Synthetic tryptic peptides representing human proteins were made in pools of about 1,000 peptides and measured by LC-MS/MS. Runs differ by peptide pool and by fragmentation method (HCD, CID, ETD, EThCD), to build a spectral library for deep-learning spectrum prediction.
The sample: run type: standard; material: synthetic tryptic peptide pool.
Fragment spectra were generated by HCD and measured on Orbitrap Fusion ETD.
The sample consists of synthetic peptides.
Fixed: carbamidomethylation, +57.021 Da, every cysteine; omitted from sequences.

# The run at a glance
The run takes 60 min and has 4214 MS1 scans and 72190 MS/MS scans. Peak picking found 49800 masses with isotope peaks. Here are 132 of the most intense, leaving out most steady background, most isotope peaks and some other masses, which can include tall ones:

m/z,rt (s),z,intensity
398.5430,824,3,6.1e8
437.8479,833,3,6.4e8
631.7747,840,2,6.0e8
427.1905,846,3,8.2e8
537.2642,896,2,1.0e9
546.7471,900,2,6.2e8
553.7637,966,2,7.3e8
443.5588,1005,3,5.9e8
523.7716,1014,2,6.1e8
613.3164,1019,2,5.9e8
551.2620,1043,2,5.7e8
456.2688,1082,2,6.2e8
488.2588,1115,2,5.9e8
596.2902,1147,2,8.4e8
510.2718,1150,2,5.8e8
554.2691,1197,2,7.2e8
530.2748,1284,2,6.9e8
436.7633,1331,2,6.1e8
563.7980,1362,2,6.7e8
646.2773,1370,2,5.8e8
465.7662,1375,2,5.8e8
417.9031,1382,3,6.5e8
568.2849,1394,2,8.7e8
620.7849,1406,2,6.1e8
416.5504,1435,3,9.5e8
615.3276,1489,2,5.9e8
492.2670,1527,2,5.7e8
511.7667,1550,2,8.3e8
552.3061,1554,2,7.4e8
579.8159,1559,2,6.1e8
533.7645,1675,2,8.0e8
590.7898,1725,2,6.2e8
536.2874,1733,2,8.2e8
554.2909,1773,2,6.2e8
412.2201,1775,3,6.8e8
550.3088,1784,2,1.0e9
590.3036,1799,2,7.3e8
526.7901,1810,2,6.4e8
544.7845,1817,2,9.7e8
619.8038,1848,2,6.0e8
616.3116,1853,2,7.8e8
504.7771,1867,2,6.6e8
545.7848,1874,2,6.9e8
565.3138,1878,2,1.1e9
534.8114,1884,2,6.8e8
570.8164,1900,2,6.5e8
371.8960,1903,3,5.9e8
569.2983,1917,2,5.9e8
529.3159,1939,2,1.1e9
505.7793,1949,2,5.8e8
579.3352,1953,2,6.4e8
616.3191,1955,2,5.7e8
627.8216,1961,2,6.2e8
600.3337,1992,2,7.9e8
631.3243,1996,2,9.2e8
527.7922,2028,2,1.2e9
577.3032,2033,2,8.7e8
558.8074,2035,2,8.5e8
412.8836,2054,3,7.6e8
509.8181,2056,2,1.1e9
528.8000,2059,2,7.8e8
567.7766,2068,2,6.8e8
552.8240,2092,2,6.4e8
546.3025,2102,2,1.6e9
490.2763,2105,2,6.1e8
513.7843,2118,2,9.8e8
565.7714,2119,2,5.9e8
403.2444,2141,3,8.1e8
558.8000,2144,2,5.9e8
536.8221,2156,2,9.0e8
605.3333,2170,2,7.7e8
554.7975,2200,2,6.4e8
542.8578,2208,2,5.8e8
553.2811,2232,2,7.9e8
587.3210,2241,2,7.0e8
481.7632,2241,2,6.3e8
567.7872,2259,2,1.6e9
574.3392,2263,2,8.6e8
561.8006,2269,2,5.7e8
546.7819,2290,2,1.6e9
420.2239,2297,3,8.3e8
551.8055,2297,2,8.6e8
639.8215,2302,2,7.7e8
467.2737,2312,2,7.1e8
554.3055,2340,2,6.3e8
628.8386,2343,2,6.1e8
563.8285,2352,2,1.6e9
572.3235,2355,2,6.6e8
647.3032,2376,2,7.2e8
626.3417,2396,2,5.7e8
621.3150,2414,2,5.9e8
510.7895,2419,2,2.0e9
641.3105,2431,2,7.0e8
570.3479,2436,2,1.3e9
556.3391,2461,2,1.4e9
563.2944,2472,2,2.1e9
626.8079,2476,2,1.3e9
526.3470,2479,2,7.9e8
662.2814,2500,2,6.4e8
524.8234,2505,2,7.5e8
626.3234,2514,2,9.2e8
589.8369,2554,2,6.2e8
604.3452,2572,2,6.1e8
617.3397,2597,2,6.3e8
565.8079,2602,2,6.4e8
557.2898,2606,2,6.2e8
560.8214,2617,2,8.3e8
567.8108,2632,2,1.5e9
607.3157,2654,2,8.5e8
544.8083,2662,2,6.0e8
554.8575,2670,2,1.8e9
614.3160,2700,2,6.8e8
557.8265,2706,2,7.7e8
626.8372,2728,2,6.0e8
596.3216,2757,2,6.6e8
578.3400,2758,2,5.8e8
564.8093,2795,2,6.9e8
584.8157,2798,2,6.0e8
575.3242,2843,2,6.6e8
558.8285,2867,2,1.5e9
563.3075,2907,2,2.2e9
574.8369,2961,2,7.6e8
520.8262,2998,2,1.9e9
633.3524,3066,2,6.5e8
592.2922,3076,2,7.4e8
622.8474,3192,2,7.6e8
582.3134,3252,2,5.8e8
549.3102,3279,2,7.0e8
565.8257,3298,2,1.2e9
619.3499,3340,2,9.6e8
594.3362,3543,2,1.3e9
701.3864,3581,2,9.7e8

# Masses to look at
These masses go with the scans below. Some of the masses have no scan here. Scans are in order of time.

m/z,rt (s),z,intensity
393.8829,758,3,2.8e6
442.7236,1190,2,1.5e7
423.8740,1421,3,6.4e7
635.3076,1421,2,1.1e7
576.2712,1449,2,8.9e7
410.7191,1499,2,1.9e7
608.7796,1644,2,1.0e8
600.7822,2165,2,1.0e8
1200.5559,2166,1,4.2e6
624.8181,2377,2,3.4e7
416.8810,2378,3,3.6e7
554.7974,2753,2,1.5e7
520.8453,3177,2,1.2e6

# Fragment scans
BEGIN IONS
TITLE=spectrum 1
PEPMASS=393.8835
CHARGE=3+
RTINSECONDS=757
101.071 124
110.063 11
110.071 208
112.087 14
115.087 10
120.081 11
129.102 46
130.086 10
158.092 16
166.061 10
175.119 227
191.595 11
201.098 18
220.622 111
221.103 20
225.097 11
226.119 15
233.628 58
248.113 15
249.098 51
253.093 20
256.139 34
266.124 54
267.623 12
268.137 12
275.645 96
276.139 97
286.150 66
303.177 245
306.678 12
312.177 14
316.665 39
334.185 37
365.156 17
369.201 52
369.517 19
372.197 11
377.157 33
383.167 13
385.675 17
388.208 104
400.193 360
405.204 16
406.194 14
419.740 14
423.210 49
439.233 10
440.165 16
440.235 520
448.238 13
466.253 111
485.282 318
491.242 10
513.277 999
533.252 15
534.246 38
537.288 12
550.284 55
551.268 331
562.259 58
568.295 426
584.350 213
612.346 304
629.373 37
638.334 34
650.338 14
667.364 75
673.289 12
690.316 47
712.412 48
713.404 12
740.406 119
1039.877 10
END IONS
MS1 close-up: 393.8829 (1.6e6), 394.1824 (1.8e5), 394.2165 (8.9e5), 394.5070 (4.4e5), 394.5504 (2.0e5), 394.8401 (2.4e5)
Top candidate: (+42.01)-GRSGLVQHQR
Confidence: 85%
Competing matches: anything else [15%]
Fragment matches: 175.119 is y1 | 303.177 is y2 | 440.235 is y3 | 220.622 is y3 2+ | 568.295 is y4 | 667.364 is y5 | 334.185 is y5 2+ | 256.139 is b2 | 400.193 is b4 | 513.277 is b5 | 612.346 is b6 | 306.678 is b6 2+ | 740.406 is b7 | 439.233 is b8 2+ | 158.092 is y1-NH3 | 286.150 is y2-NH3 | 423.210 is y3-NH3 | 550.284 is y4-H2O | 551.268 is y4-NH3 | 276.139 is y4-NH3 2+ | 650.338 is y5-NH3 | 383.167 is b4-NH3 | 191.595 is b4-H2O 2+ | 372.197 is a4 | 485.282 is a5 | 584.350 is a6 | 712.412 is a7 | 388.208 is precursor-NH3 3+ | 266.124 is internal QH | 101.071 is Q immonium | 110.071 is H immonium | 112.087 is R-NH3 immonium | 713.404 is a7 M+1

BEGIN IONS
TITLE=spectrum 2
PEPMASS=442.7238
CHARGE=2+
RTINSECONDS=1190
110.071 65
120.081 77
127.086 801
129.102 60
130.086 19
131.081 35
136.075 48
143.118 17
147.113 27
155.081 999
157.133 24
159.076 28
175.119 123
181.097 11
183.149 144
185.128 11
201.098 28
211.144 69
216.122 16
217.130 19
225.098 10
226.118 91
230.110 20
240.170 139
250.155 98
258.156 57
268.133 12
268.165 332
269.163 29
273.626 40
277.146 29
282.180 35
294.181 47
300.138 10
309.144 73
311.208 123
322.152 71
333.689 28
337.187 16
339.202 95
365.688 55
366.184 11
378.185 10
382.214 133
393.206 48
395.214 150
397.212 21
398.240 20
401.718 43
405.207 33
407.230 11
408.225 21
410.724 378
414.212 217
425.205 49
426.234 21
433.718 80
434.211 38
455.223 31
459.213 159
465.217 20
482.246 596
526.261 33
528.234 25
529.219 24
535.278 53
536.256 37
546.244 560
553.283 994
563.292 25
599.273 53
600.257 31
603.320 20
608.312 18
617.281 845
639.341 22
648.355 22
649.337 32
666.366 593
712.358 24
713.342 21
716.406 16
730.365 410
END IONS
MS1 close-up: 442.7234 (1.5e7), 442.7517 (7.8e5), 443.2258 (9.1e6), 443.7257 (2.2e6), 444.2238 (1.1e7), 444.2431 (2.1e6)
Top candidate: GPLASHM(+15.99)R
Confidence: 99%
Fragment matches: 175.119 is y1 | 322.152 is y2 | 459.213 is y3 | 546.244 is y4 | 273.626 is y4 2+ | 617.281 is y5 | 309.144 is y5 2+ | 730.365 is y6 | 365.688 is y6 2+ | 414.212 is y7 2+ | 155.081 is b2 | 268.165 is b3 | 339.202 is b4 | 426.234 is b5 | 563.292 is b6 | 258.156 is y2-CH4SO | 395.214 is y3-CH4SO | 482.246 is y4-CH4SO | 528.234 is y4-H2O | 529.219 is y4-NH3 | 553.283 is y5-CH4SO | 599.273 is y5-H2O | 600.257 is y5-NH3 | 277.146 is y5-CH4SO 2+ | 300.138 is y5-H2O 2+ | 666.366 is y6-CH4SO | 712.358 is y6-H2O | 713.342 is y6-NH3 | 333.689 is y6-CH4SO 2+ | 382.214 is y7-CH4SO 2+ | 405.207 is y7-H2O 2+ | 250.155 is b3-H2O | 408.225 is b5-H2O | 127.086 is a2 | 240.170 is a3 | 311.208 is a4 | 398.240 is a5 | 410.724 is precursor-CH4SO 2+ | 433.718 is precursor-H2O 2+ | 434.211 is precursor-NH3 2+ | 131.081 is internal AS-CO | 157.133 is internal LA-CO | 159.076 is internal AS | 183.149 is internal PL-CO | 185.128 is internal LA | 211.144 is internal PL | 225.098 is internal SH | 282.180 is internal PLA | 110.071 is H immonium | 269.163 is b3 M+1 | 366.184 is y6 2+ M+1

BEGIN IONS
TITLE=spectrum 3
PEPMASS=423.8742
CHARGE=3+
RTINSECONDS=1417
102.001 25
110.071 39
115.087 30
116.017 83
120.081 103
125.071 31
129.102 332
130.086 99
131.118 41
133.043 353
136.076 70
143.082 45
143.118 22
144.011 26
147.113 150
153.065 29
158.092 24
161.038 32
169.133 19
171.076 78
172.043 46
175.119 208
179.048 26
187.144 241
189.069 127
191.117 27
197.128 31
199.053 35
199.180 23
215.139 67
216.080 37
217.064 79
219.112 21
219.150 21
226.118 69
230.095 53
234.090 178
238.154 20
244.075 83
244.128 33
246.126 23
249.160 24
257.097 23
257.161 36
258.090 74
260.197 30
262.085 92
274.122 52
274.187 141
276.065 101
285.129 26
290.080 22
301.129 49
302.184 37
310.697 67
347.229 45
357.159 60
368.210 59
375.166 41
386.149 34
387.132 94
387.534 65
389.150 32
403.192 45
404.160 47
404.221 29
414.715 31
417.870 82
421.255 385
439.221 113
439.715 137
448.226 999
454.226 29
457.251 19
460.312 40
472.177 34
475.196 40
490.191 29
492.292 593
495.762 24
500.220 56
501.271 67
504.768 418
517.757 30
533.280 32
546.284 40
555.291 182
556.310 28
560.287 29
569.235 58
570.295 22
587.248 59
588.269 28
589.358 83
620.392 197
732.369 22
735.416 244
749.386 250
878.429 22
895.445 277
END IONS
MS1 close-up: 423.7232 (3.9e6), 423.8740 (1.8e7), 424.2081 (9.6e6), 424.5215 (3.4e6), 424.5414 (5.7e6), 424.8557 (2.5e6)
Top candidate: CTICDKAFVR
Confidence: 99%
Fragment matches: 175.119 is y1 | 274.187 is y2 | 421.255 is y3 | 492.292 is y4 | 620.392 is y5 | 310.697 is y5 2+ | 735.416 is y6 | 368.210 is y6 2+ | 895.445 is y7 | 448.226 is y7 2+ | 504.768 is y8 2+ | 555.291 is y9 2+ | 262.085 is b2 | 375.166 is b3 | 158.092 is y1-NH3 | 257.161 is y2-NH3 | 302.184 is y5-NH3 2+ | 439.221 is y7-H2O 2+ | 439.715 is y7-NH3 2+ | 495.762 is y8-H2O 2+ | 546.284 is y9-H2O 2+ | 244.075 is b2-H2O | 357.159 is b3-H2O | 133.043 is a1 | 234.090 is a2 | 417.870 is precursor-H2O 3+ | 187.144 is internal TI-CO | 191.117 is internal AF-CO | 197.128 is internal TI-H2O | 215.139 is internal TI | 219.112 is internal AF | 244.128 is internal DK | 246.126 is internal IC-CO | 274.122 is internal IC | 276.065 is internal CD | 389.150 is internal ICD | 404.160 is internal CDK | 475.196 is internal CDKA | 490.191 is internal TICD | 120.081 is F immonium

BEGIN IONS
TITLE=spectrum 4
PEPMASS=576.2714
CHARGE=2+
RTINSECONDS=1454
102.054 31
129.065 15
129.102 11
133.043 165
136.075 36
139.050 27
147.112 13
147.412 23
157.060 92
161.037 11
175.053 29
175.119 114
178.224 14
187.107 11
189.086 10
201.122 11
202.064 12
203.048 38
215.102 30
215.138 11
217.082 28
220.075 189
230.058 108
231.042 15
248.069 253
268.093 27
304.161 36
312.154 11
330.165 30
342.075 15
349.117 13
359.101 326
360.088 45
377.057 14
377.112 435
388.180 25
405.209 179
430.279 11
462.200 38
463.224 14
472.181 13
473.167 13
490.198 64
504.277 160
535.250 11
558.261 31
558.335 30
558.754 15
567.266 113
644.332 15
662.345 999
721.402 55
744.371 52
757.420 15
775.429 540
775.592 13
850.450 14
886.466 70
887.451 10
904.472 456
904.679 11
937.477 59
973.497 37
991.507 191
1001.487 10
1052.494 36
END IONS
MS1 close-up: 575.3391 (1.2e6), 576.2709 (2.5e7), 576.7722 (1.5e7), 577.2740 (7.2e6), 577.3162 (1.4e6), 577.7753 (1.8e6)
Top candidate: CSELSAVTER
Confidence: 99%
Fragment matches: 175.119 is y1 | 304.161 is y2 | 405.209 is y3 | 504.277 is y4 | 662.345 is y6 | 775.429 is y7 | 904.472 is y8 | 991.507 is y9 | 248.069 is b2 | 377.112 is b3 | 490.198 is b4 | 388.180 is y3-NH3 | 644.332 is y6-H2O | 757.420 is y7-H2O | 886.466 is y8-H2O | 887.451 is y8-NH3 | 973.497 is y9-H2O | 230.058 is b2-H2O | 359.101 is b3-H2O | 472.181 is b4-H2O | 133.043 is a1 | 220.075 is a2 | 349.117 is a3 | 462.200 is a4 | 567.266 is precursor-H2O 2+ | 189.086 is internal SE-CO | 201.122 is internal LS | 217.082 is internal SE | 312.154 is internal SEL-H2O | 330.165 is internal SEL | 102.054 is E immonium

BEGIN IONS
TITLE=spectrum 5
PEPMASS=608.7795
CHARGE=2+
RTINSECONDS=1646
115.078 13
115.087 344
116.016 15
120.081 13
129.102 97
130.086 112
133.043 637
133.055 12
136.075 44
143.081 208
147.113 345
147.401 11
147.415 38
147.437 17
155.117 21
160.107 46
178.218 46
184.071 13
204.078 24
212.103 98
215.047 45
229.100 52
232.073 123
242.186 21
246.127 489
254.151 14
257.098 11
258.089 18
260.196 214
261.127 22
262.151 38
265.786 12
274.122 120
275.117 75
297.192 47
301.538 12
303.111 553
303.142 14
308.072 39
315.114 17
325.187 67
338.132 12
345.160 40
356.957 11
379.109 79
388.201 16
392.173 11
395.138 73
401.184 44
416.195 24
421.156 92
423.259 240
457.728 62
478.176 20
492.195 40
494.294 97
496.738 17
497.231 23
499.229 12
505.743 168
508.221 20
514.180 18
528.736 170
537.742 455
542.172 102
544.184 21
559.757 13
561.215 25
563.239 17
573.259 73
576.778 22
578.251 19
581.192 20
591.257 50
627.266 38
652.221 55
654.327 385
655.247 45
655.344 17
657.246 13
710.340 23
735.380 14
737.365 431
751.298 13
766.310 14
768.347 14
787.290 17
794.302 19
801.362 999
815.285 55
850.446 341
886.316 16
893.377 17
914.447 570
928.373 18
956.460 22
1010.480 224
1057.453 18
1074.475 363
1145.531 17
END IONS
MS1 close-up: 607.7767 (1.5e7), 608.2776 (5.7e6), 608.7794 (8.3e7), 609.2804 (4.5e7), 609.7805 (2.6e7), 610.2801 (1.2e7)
Top candidate: AACIM(+15.99)CAYLK
Confidence: 99%
Fragment matches: 147.113 is y1 | 260.196 is y2 | 423.259 is y3 | 494.294 is y4 | 654.327 is y5 | 801.362 is y6 | 401.184 is y6 2+ | 914.447 is y7 | 457.728 is y7 2+ | 1074.475 is y8 | 537.742 is y8 2+ | 573.259 is y9 2+ | 143.081 is b2 | 303.111 is b3 | 416.195 is b4 | 794.302 is b7 | 129.102 is y1-H2O | 130.086 is y1-NH3 | 242.186 is y2-H2O | 737.365 is y6-CH4SO | 850.446 is y7-CH4SO | 1010.480 is y8-CH4SO | 1057.453 is y8-NH3 | 505.743 is y8-CH4SO 2+ | 499.229 is b5-CH4SO | 115.087 is a2 | 275.117 is a3 | 388.201 is a4 | 766.310 is a7 | 576.778 is precursor-CH4SO 2+ | 204.078 is internal AC-CO | 232.073 is internal AC | 246.127 is internal CI-CO | 261.127 is internal IM(+15.99) | 274.122 is internal CI | 308.072 is internal M(+15.99)C | 345.160 is internal ACI | 379.109 is internal M(+15.99)CA | 395.138 is internal CAY | 421.156 is internal CIM(+15.99) | 492.195 is internal ACIM(+15.99) | 508.221 is internal CAYL | 542.172 is internal M(+15.99)CAY | 581.192 is internal CIM(+15.99)C | 133.043 is C(cam) immonium | 136.075 is Y immonium

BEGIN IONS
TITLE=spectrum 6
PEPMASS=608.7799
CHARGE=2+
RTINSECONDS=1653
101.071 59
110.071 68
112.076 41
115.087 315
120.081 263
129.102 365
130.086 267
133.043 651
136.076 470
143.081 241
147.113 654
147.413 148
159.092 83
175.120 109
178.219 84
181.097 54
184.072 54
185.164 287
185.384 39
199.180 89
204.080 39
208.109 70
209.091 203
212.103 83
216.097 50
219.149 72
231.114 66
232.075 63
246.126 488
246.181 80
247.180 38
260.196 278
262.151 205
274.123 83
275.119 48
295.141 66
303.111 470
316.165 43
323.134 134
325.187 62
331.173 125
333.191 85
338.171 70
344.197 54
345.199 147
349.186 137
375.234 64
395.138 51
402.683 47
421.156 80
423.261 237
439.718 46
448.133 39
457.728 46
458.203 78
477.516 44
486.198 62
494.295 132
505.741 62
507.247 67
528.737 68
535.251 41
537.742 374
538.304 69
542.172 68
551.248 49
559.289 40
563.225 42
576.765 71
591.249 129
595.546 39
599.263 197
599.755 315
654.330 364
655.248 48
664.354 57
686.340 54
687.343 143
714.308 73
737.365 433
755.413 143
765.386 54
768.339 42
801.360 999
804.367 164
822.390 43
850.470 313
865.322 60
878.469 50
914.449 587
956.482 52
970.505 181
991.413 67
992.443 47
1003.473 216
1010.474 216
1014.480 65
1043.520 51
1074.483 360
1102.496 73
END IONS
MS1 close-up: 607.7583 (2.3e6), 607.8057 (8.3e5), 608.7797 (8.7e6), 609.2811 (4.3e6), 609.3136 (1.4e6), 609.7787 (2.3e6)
The same precursor as scan 5 and at about the same time. Shared peaks include that scan's y3, y4, y5, y6, y7, y7 2+, y8 and y8 2+.
Top candidate: AACIM(+15.99)CAYLK
Confidence: 99%
Fragment matches: 147.113 is y1 | 260.196 is y2 | 423.261 is y3 | 494.295 is y4 | 654.330 is y5 | 801.360 is y6 | 914.449 is y7 | 457.728 is y7 2+ | 1074.483 is y8 | 537.742 is y8 2+ | 143.081 is b2 | 303.111 is b3 | 563.225 is b5 | 129.102 is y1-H2O | 130.086 is y1-NH3 | 737.365 is y6-CH4SO | 1010.474 is y8-CH4SO | 505.741 is y8-CH4SO 2+ | 115.087 is a2 | 275.119 is a3 | 204.080 is internal AC-CO | 232.075 is internal AC | 246.126 is internal CI-CO | 274.123 is internal CI | 395.138 is internal CAY | 421.156 is internal CIM(+15.99) | 542.172 is internal M(+15.99)CAY | 133.043 is C(cam) immonium | 136.076 is Y immonium

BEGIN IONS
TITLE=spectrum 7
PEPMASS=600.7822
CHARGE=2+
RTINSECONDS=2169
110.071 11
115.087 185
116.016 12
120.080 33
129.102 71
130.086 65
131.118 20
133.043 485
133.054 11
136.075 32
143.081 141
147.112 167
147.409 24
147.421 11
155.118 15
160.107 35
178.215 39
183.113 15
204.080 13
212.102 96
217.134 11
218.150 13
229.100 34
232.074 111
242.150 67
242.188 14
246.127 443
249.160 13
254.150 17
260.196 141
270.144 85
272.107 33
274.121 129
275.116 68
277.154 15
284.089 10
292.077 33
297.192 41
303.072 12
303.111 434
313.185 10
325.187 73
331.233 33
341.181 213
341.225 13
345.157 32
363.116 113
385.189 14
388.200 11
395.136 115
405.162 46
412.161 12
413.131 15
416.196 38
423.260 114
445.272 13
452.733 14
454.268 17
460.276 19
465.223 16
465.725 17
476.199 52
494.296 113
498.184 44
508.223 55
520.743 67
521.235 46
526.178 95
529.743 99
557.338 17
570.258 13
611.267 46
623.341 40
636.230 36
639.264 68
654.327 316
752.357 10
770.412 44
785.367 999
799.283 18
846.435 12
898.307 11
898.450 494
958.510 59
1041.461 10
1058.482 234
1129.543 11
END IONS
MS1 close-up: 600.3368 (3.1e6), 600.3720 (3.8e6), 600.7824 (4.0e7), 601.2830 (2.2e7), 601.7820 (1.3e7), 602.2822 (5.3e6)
Relative to scan 5, the neutral mass is about 15.99 Da lighter. Shared peaks include scan 5's b2, b3, b4, y1, y2, y3, y4 and y5. Moved by the same mass, divided by the ion's charge: that scan's y6 to 785.367, y7 to 898.450, y8 to 1058.482, y8 2+ to 529.743.
Top candidate: AACIMCAYLK
Confidence: 99%
Fragment matches: 147.112 is y1 | 260.196 is y2 | 423.260 is y3 | 494.296 is y4 | 654.327 is y5 | 785.367 is y6 | 898.450 is y7 | 1058.482 is y8 | 529.743 is y8 2+ | 143.081 is b2 | 303.111 is b3 | 416.196 is b4 | 129.102 is y1-H2O | 130.086 is y1-NH3 | 242.188 is y2-H2O | 1041.461 is y8-NH3 | 521.235 is y8-NH3 2+ | 115.087 is a2 | 275.116 is a3 | 388.200 is a4 | 204.080 is internal AC-CO | 232.074 is internal AC | 246.127 is internal CI-CO | 249.160 is internal YL-CO | 274.121 is internal CI | 277.154 is internal YL | 292.077 is internal MC | 345.157 is internal ACI | 363.116 is internal MCA | 395.136 is internal CAY | 405.162 is internal CIM | 476.199 is internal ACIM | 508.223 is internal CAYL | 526.178 is internal MCAY | 133.043 is C(cam) immonium | 136.075 is Y immonium

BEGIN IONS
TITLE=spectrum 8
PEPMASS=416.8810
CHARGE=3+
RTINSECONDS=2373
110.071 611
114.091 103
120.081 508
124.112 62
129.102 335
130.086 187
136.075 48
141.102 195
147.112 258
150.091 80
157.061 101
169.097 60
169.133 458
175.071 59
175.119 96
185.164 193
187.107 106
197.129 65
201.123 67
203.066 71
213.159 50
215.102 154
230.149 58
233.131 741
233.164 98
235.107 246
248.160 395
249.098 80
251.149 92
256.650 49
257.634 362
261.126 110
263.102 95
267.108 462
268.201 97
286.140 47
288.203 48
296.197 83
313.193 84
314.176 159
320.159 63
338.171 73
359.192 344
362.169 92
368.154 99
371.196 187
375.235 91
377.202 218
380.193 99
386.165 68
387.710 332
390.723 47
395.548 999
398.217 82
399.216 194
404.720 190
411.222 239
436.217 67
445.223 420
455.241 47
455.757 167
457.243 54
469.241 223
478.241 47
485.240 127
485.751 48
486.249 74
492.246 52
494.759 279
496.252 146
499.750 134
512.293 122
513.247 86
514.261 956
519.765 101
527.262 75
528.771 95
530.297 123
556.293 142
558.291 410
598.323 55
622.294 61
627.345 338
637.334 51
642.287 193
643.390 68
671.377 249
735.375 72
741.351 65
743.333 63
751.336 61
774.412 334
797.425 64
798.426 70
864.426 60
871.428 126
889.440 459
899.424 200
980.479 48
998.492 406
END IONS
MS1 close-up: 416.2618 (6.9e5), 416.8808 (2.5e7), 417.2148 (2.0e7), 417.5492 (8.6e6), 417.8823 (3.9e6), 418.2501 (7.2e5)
Top candidate: M(+15.99)LVDFLHETK
Confidence: 99%
Fragment matches: 147.112 is y1 | 248.160 is y2 | 377.202 is y3 | 514.261 is y4 | 257.634 is y4 2+ | 627.345 is y5 | 314.176 is y5 2+ | 774.412 is y6 | 387.710 is y6 2+ | 889.440 is y7 | 445.223 is y7 2+ | 494.759 is y8 2+ | 261.126 is b2 | 622.294 is b5 | 735.375 is b6 | 129.102 is y1-H2O | 130.086 is y1-NH3 | 230.149 is y2-H2O | 359.192 is y3-H2O | 496.252 is y4-H2O | 871.428 is y7-H2O | 436.217 is y7-H2O 2+ | 485.751 is y8-H2O 2+ | 486.249 is y8-NH3 2+ | 197.129 is b2-CH4SO | 296.197 is b3-CH4SO | 411.222 is b4-CH4SO | 558.291 is b5-CH4SO | 671.377 is b6-CH4SO | 233.131 is a2 | 395.548 is precursor-CH4SO 3+ | 185.164 is internal LV-CO | 187.107 is internal VD-CO | 213.159 is internal LV | 215.102 is internal VD | 235.107 is internal DF-CO | 249.098 is internal HE-H2O | 251.149 is internal LH | 263.102 is internal DF | 267.108 is internal HE | 362.169 is internal VDF | 368.154 is internal HET | 380.193 is internal LHE | 398.217 is internal FLH | 513.247 is internal DFLH | 527.262 is internal FLHE | 110.071 is H immonium | 120.081 is F immonium

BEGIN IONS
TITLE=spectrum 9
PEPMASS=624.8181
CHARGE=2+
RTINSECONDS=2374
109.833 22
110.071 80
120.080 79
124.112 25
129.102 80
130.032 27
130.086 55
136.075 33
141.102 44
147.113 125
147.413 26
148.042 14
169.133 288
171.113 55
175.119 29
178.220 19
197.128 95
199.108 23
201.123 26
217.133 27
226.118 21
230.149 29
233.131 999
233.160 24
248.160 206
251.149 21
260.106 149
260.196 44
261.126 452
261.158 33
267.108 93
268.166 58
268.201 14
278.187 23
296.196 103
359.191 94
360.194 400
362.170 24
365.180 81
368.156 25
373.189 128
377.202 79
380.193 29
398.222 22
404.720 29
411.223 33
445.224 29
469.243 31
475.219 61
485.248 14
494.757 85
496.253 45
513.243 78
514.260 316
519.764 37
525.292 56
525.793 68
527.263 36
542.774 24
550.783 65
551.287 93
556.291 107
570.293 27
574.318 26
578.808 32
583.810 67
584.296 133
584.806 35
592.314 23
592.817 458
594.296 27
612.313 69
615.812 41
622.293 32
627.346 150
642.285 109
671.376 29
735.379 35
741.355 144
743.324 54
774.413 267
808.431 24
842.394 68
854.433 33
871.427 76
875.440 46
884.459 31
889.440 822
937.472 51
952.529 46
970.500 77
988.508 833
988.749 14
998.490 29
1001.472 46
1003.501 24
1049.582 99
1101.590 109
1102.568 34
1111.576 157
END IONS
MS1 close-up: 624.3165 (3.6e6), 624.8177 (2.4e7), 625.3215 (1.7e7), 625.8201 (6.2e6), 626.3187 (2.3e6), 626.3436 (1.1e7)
The same neutral mass as scan 8, in a different charge state and at about the same time. Shared peaks include that scan's y2, y3, y4, y5, y6, y7, y7 2+ and y8 2+.
Top candidate: M(+15.99)LVDFLHETK
Confidence: 99%
Fragment matches: 147.113 is y1 | 248.160 is y2 | 377.202 is y3 | 514.260 is y4 | 627.346 is y5 | 774.413 is y6 | 889.440 is y7 | 445.224 is y7 2+ | 988.508 is y8 | 494.757 is y8 2+ | 1101.590 is y9 | 261.126 is b2 | 360.194 is b3 | 475.219 is b4 | 622.293 is b5 | 735.379 is b6 | 1001.472 is b8 | 129.102 is y1-H2O | 130.086 is y1-NH3 | 230.149 is y2-H2O | 359.191 is y3-H2O | 496.253 is y4-H2O | 871.427 is y7-H2O | 970.500 is y8-H2O | 197.128 is b2-CH4SO | 296.196 is b3-CH4SO | 411.223 is b4-CH4SO | 671.376 is b6-CH4SO | 808.431 is b7-CH4SO | 937.472 is b8-CH4SO | 233.131 is a2 | 594.296 is a5 | 592.817 is precursor-CH4SO 2+ | 615.812 is precursor-H2O 2+ | 251.149 is internal LH | 261.158 is internal FL | 267.108 is internal HE | 362.170 is internal VDF | 368.156 is internal HET | 380.193 is internal LHE | 398.222 is internal FLH | 513.243 is internal DFLH | 527.263 is internal FLHE | 110.071 is H immonium | 120.080 is F immonium

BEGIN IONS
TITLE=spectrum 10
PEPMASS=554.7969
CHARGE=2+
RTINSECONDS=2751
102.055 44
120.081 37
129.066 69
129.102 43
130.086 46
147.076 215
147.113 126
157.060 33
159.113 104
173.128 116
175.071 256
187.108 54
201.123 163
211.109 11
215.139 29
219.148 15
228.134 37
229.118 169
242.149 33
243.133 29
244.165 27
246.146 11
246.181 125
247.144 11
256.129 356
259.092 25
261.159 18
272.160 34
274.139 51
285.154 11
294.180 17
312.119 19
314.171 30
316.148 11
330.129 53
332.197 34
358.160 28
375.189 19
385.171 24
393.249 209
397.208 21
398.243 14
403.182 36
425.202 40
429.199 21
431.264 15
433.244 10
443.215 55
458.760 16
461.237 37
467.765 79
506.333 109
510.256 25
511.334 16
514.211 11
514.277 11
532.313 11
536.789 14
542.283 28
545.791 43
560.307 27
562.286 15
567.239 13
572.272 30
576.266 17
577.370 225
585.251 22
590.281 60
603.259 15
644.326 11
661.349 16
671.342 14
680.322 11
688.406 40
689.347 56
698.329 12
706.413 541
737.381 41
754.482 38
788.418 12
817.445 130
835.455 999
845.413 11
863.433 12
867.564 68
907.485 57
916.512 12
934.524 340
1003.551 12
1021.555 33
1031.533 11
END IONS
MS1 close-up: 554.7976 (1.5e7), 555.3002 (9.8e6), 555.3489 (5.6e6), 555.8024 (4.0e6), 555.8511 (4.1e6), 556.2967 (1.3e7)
Top candidate: SSVEEALFVK
Confidence: 99%
Fragment matches: 147.113 is y1 | 246.181 is y2 | 393.249 is y3 | 506.333 is y4 | 577.370 is y5 | 706.413 is y6 | 835.455 is y7 | 934.524 is y8 | 467.765 is y8 2+ | 1021.555 is y9 | 175.071 is b2 | 274.139 is b3 | 403.182 is b4 | 603.259 is b6 | 129.102 is y1-H2O | 130.086 is y1-NH3 | 688.406 is y6-H2O | 817.445 is y7-H2O | 916.512 is y8-H2O | 458.760 is y8-H2O 2+ | 1003.551 is y9-H2O | 157.060 is b2-H2O | 256.129 is b3-H2O | 385.171 is b4-H2O | 514.211 is b5-H2O | 585.251 is b6-H2O | 698.329 is b7-H2O | 147.076 is a2 | 246.146 is a3 | 375.189 is a4 | 545.791 is precursor-H2O 2+ | 159.113 is internal SV-CO | 187.108 is internal SV | 211.109 is internal VE-H2O | 219.148 is internal FV-CO | 229.118 is internal VE | 247.144 is internal FV | 259.092 is internal EE | 261.159 is internal LF | 312.119 is internal EEA-H2O | 314.171 is internal EAL | 316.148 is internal SVE | 330.129 is internal EEA | 332.197 is internal ALF | 358.160 is internal VEE | 429.199 is internal VEEA | 431.264 is internal ALFV | 443.215 is internal EEAL | 461.237 is internal EALF | 102.055 is E immonium | 120.081 is F immonium
Likely also present: SLAVNISEFK, 2+, precursor 554.31. Ions: 201.123 is b2 | 272.160 is b3 | 294.180 is y2 | 510.256 is y4 | 737.381 is y6 | 907.485 is y8

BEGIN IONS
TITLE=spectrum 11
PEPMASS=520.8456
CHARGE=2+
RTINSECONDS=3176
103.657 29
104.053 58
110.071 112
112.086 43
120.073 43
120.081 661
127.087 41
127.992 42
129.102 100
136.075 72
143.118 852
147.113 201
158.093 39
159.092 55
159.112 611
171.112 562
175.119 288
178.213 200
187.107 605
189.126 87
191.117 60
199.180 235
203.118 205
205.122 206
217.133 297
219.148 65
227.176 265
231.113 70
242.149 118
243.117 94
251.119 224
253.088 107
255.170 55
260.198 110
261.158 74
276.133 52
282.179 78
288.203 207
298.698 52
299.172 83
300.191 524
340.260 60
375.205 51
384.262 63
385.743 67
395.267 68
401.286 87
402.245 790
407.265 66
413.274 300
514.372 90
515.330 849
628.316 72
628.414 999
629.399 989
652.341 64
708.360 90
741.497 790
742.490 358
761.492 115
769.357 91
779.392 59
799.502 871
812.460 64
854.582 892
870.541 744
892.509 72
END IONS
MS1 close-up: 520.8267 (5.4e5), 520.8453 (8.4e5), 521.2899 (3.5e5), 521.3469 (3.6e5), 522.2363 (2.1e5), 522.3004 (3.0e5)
Top candidate: SVLLLLGGLR
Confidence: 99%
Fragment matches: 175.119 is y1 | 288.203 is y2 | 402.245 is y4 | 515.330 is y5 | 628.414 is y6 | 741.497 is y7 | 854.582 is y8 | 187.107 is b2 | 300.191 is b3 | 413.274 is b4 | 158.093 is y1-NH3 | 282.179 is b3-H2O | 395.267 is b4-H2O | 159.112 is a2 | 199.180 is internal LL-CO | 227.176 is internal LL | 340.260 is internal LLL | 112.086 is R-NH3 immonium
Likely also present: GLAGIDLILR, 2+, precursor 520.83. Ions: 171.112 is b2 | 242.149 is b3 | 299.172 is b4 | 401.286 is y3 | 514.372 is y4 | 629.399 is y5 | 742.490 is y6 | 799.502 is y7 | 870.541 is y8

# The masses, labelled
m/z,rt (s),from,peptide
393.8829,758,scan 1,(+42.01)-GRSGLVQHQR
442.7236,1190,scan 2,GPLASHM(+15.99)R
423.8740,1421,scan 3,CTICDKAFVR
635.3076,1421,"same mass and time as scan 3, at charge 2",CTICDKAFVR
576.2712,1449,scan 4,CSELSAVTER
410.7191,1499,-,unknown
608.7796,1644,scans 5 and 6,AACIM(+15.99)CAYLK
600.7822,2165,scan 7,AACIMCAYLK
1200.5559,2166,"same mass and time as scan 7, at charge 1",AACIMCAYLK
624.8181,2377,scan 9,M(+15.99)LVDFLHETK
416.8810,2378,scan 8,M(+15.99)LVDFLHETK
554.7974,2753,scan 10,SSVEEALFVK
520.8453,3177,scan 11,SVLLLLGGLR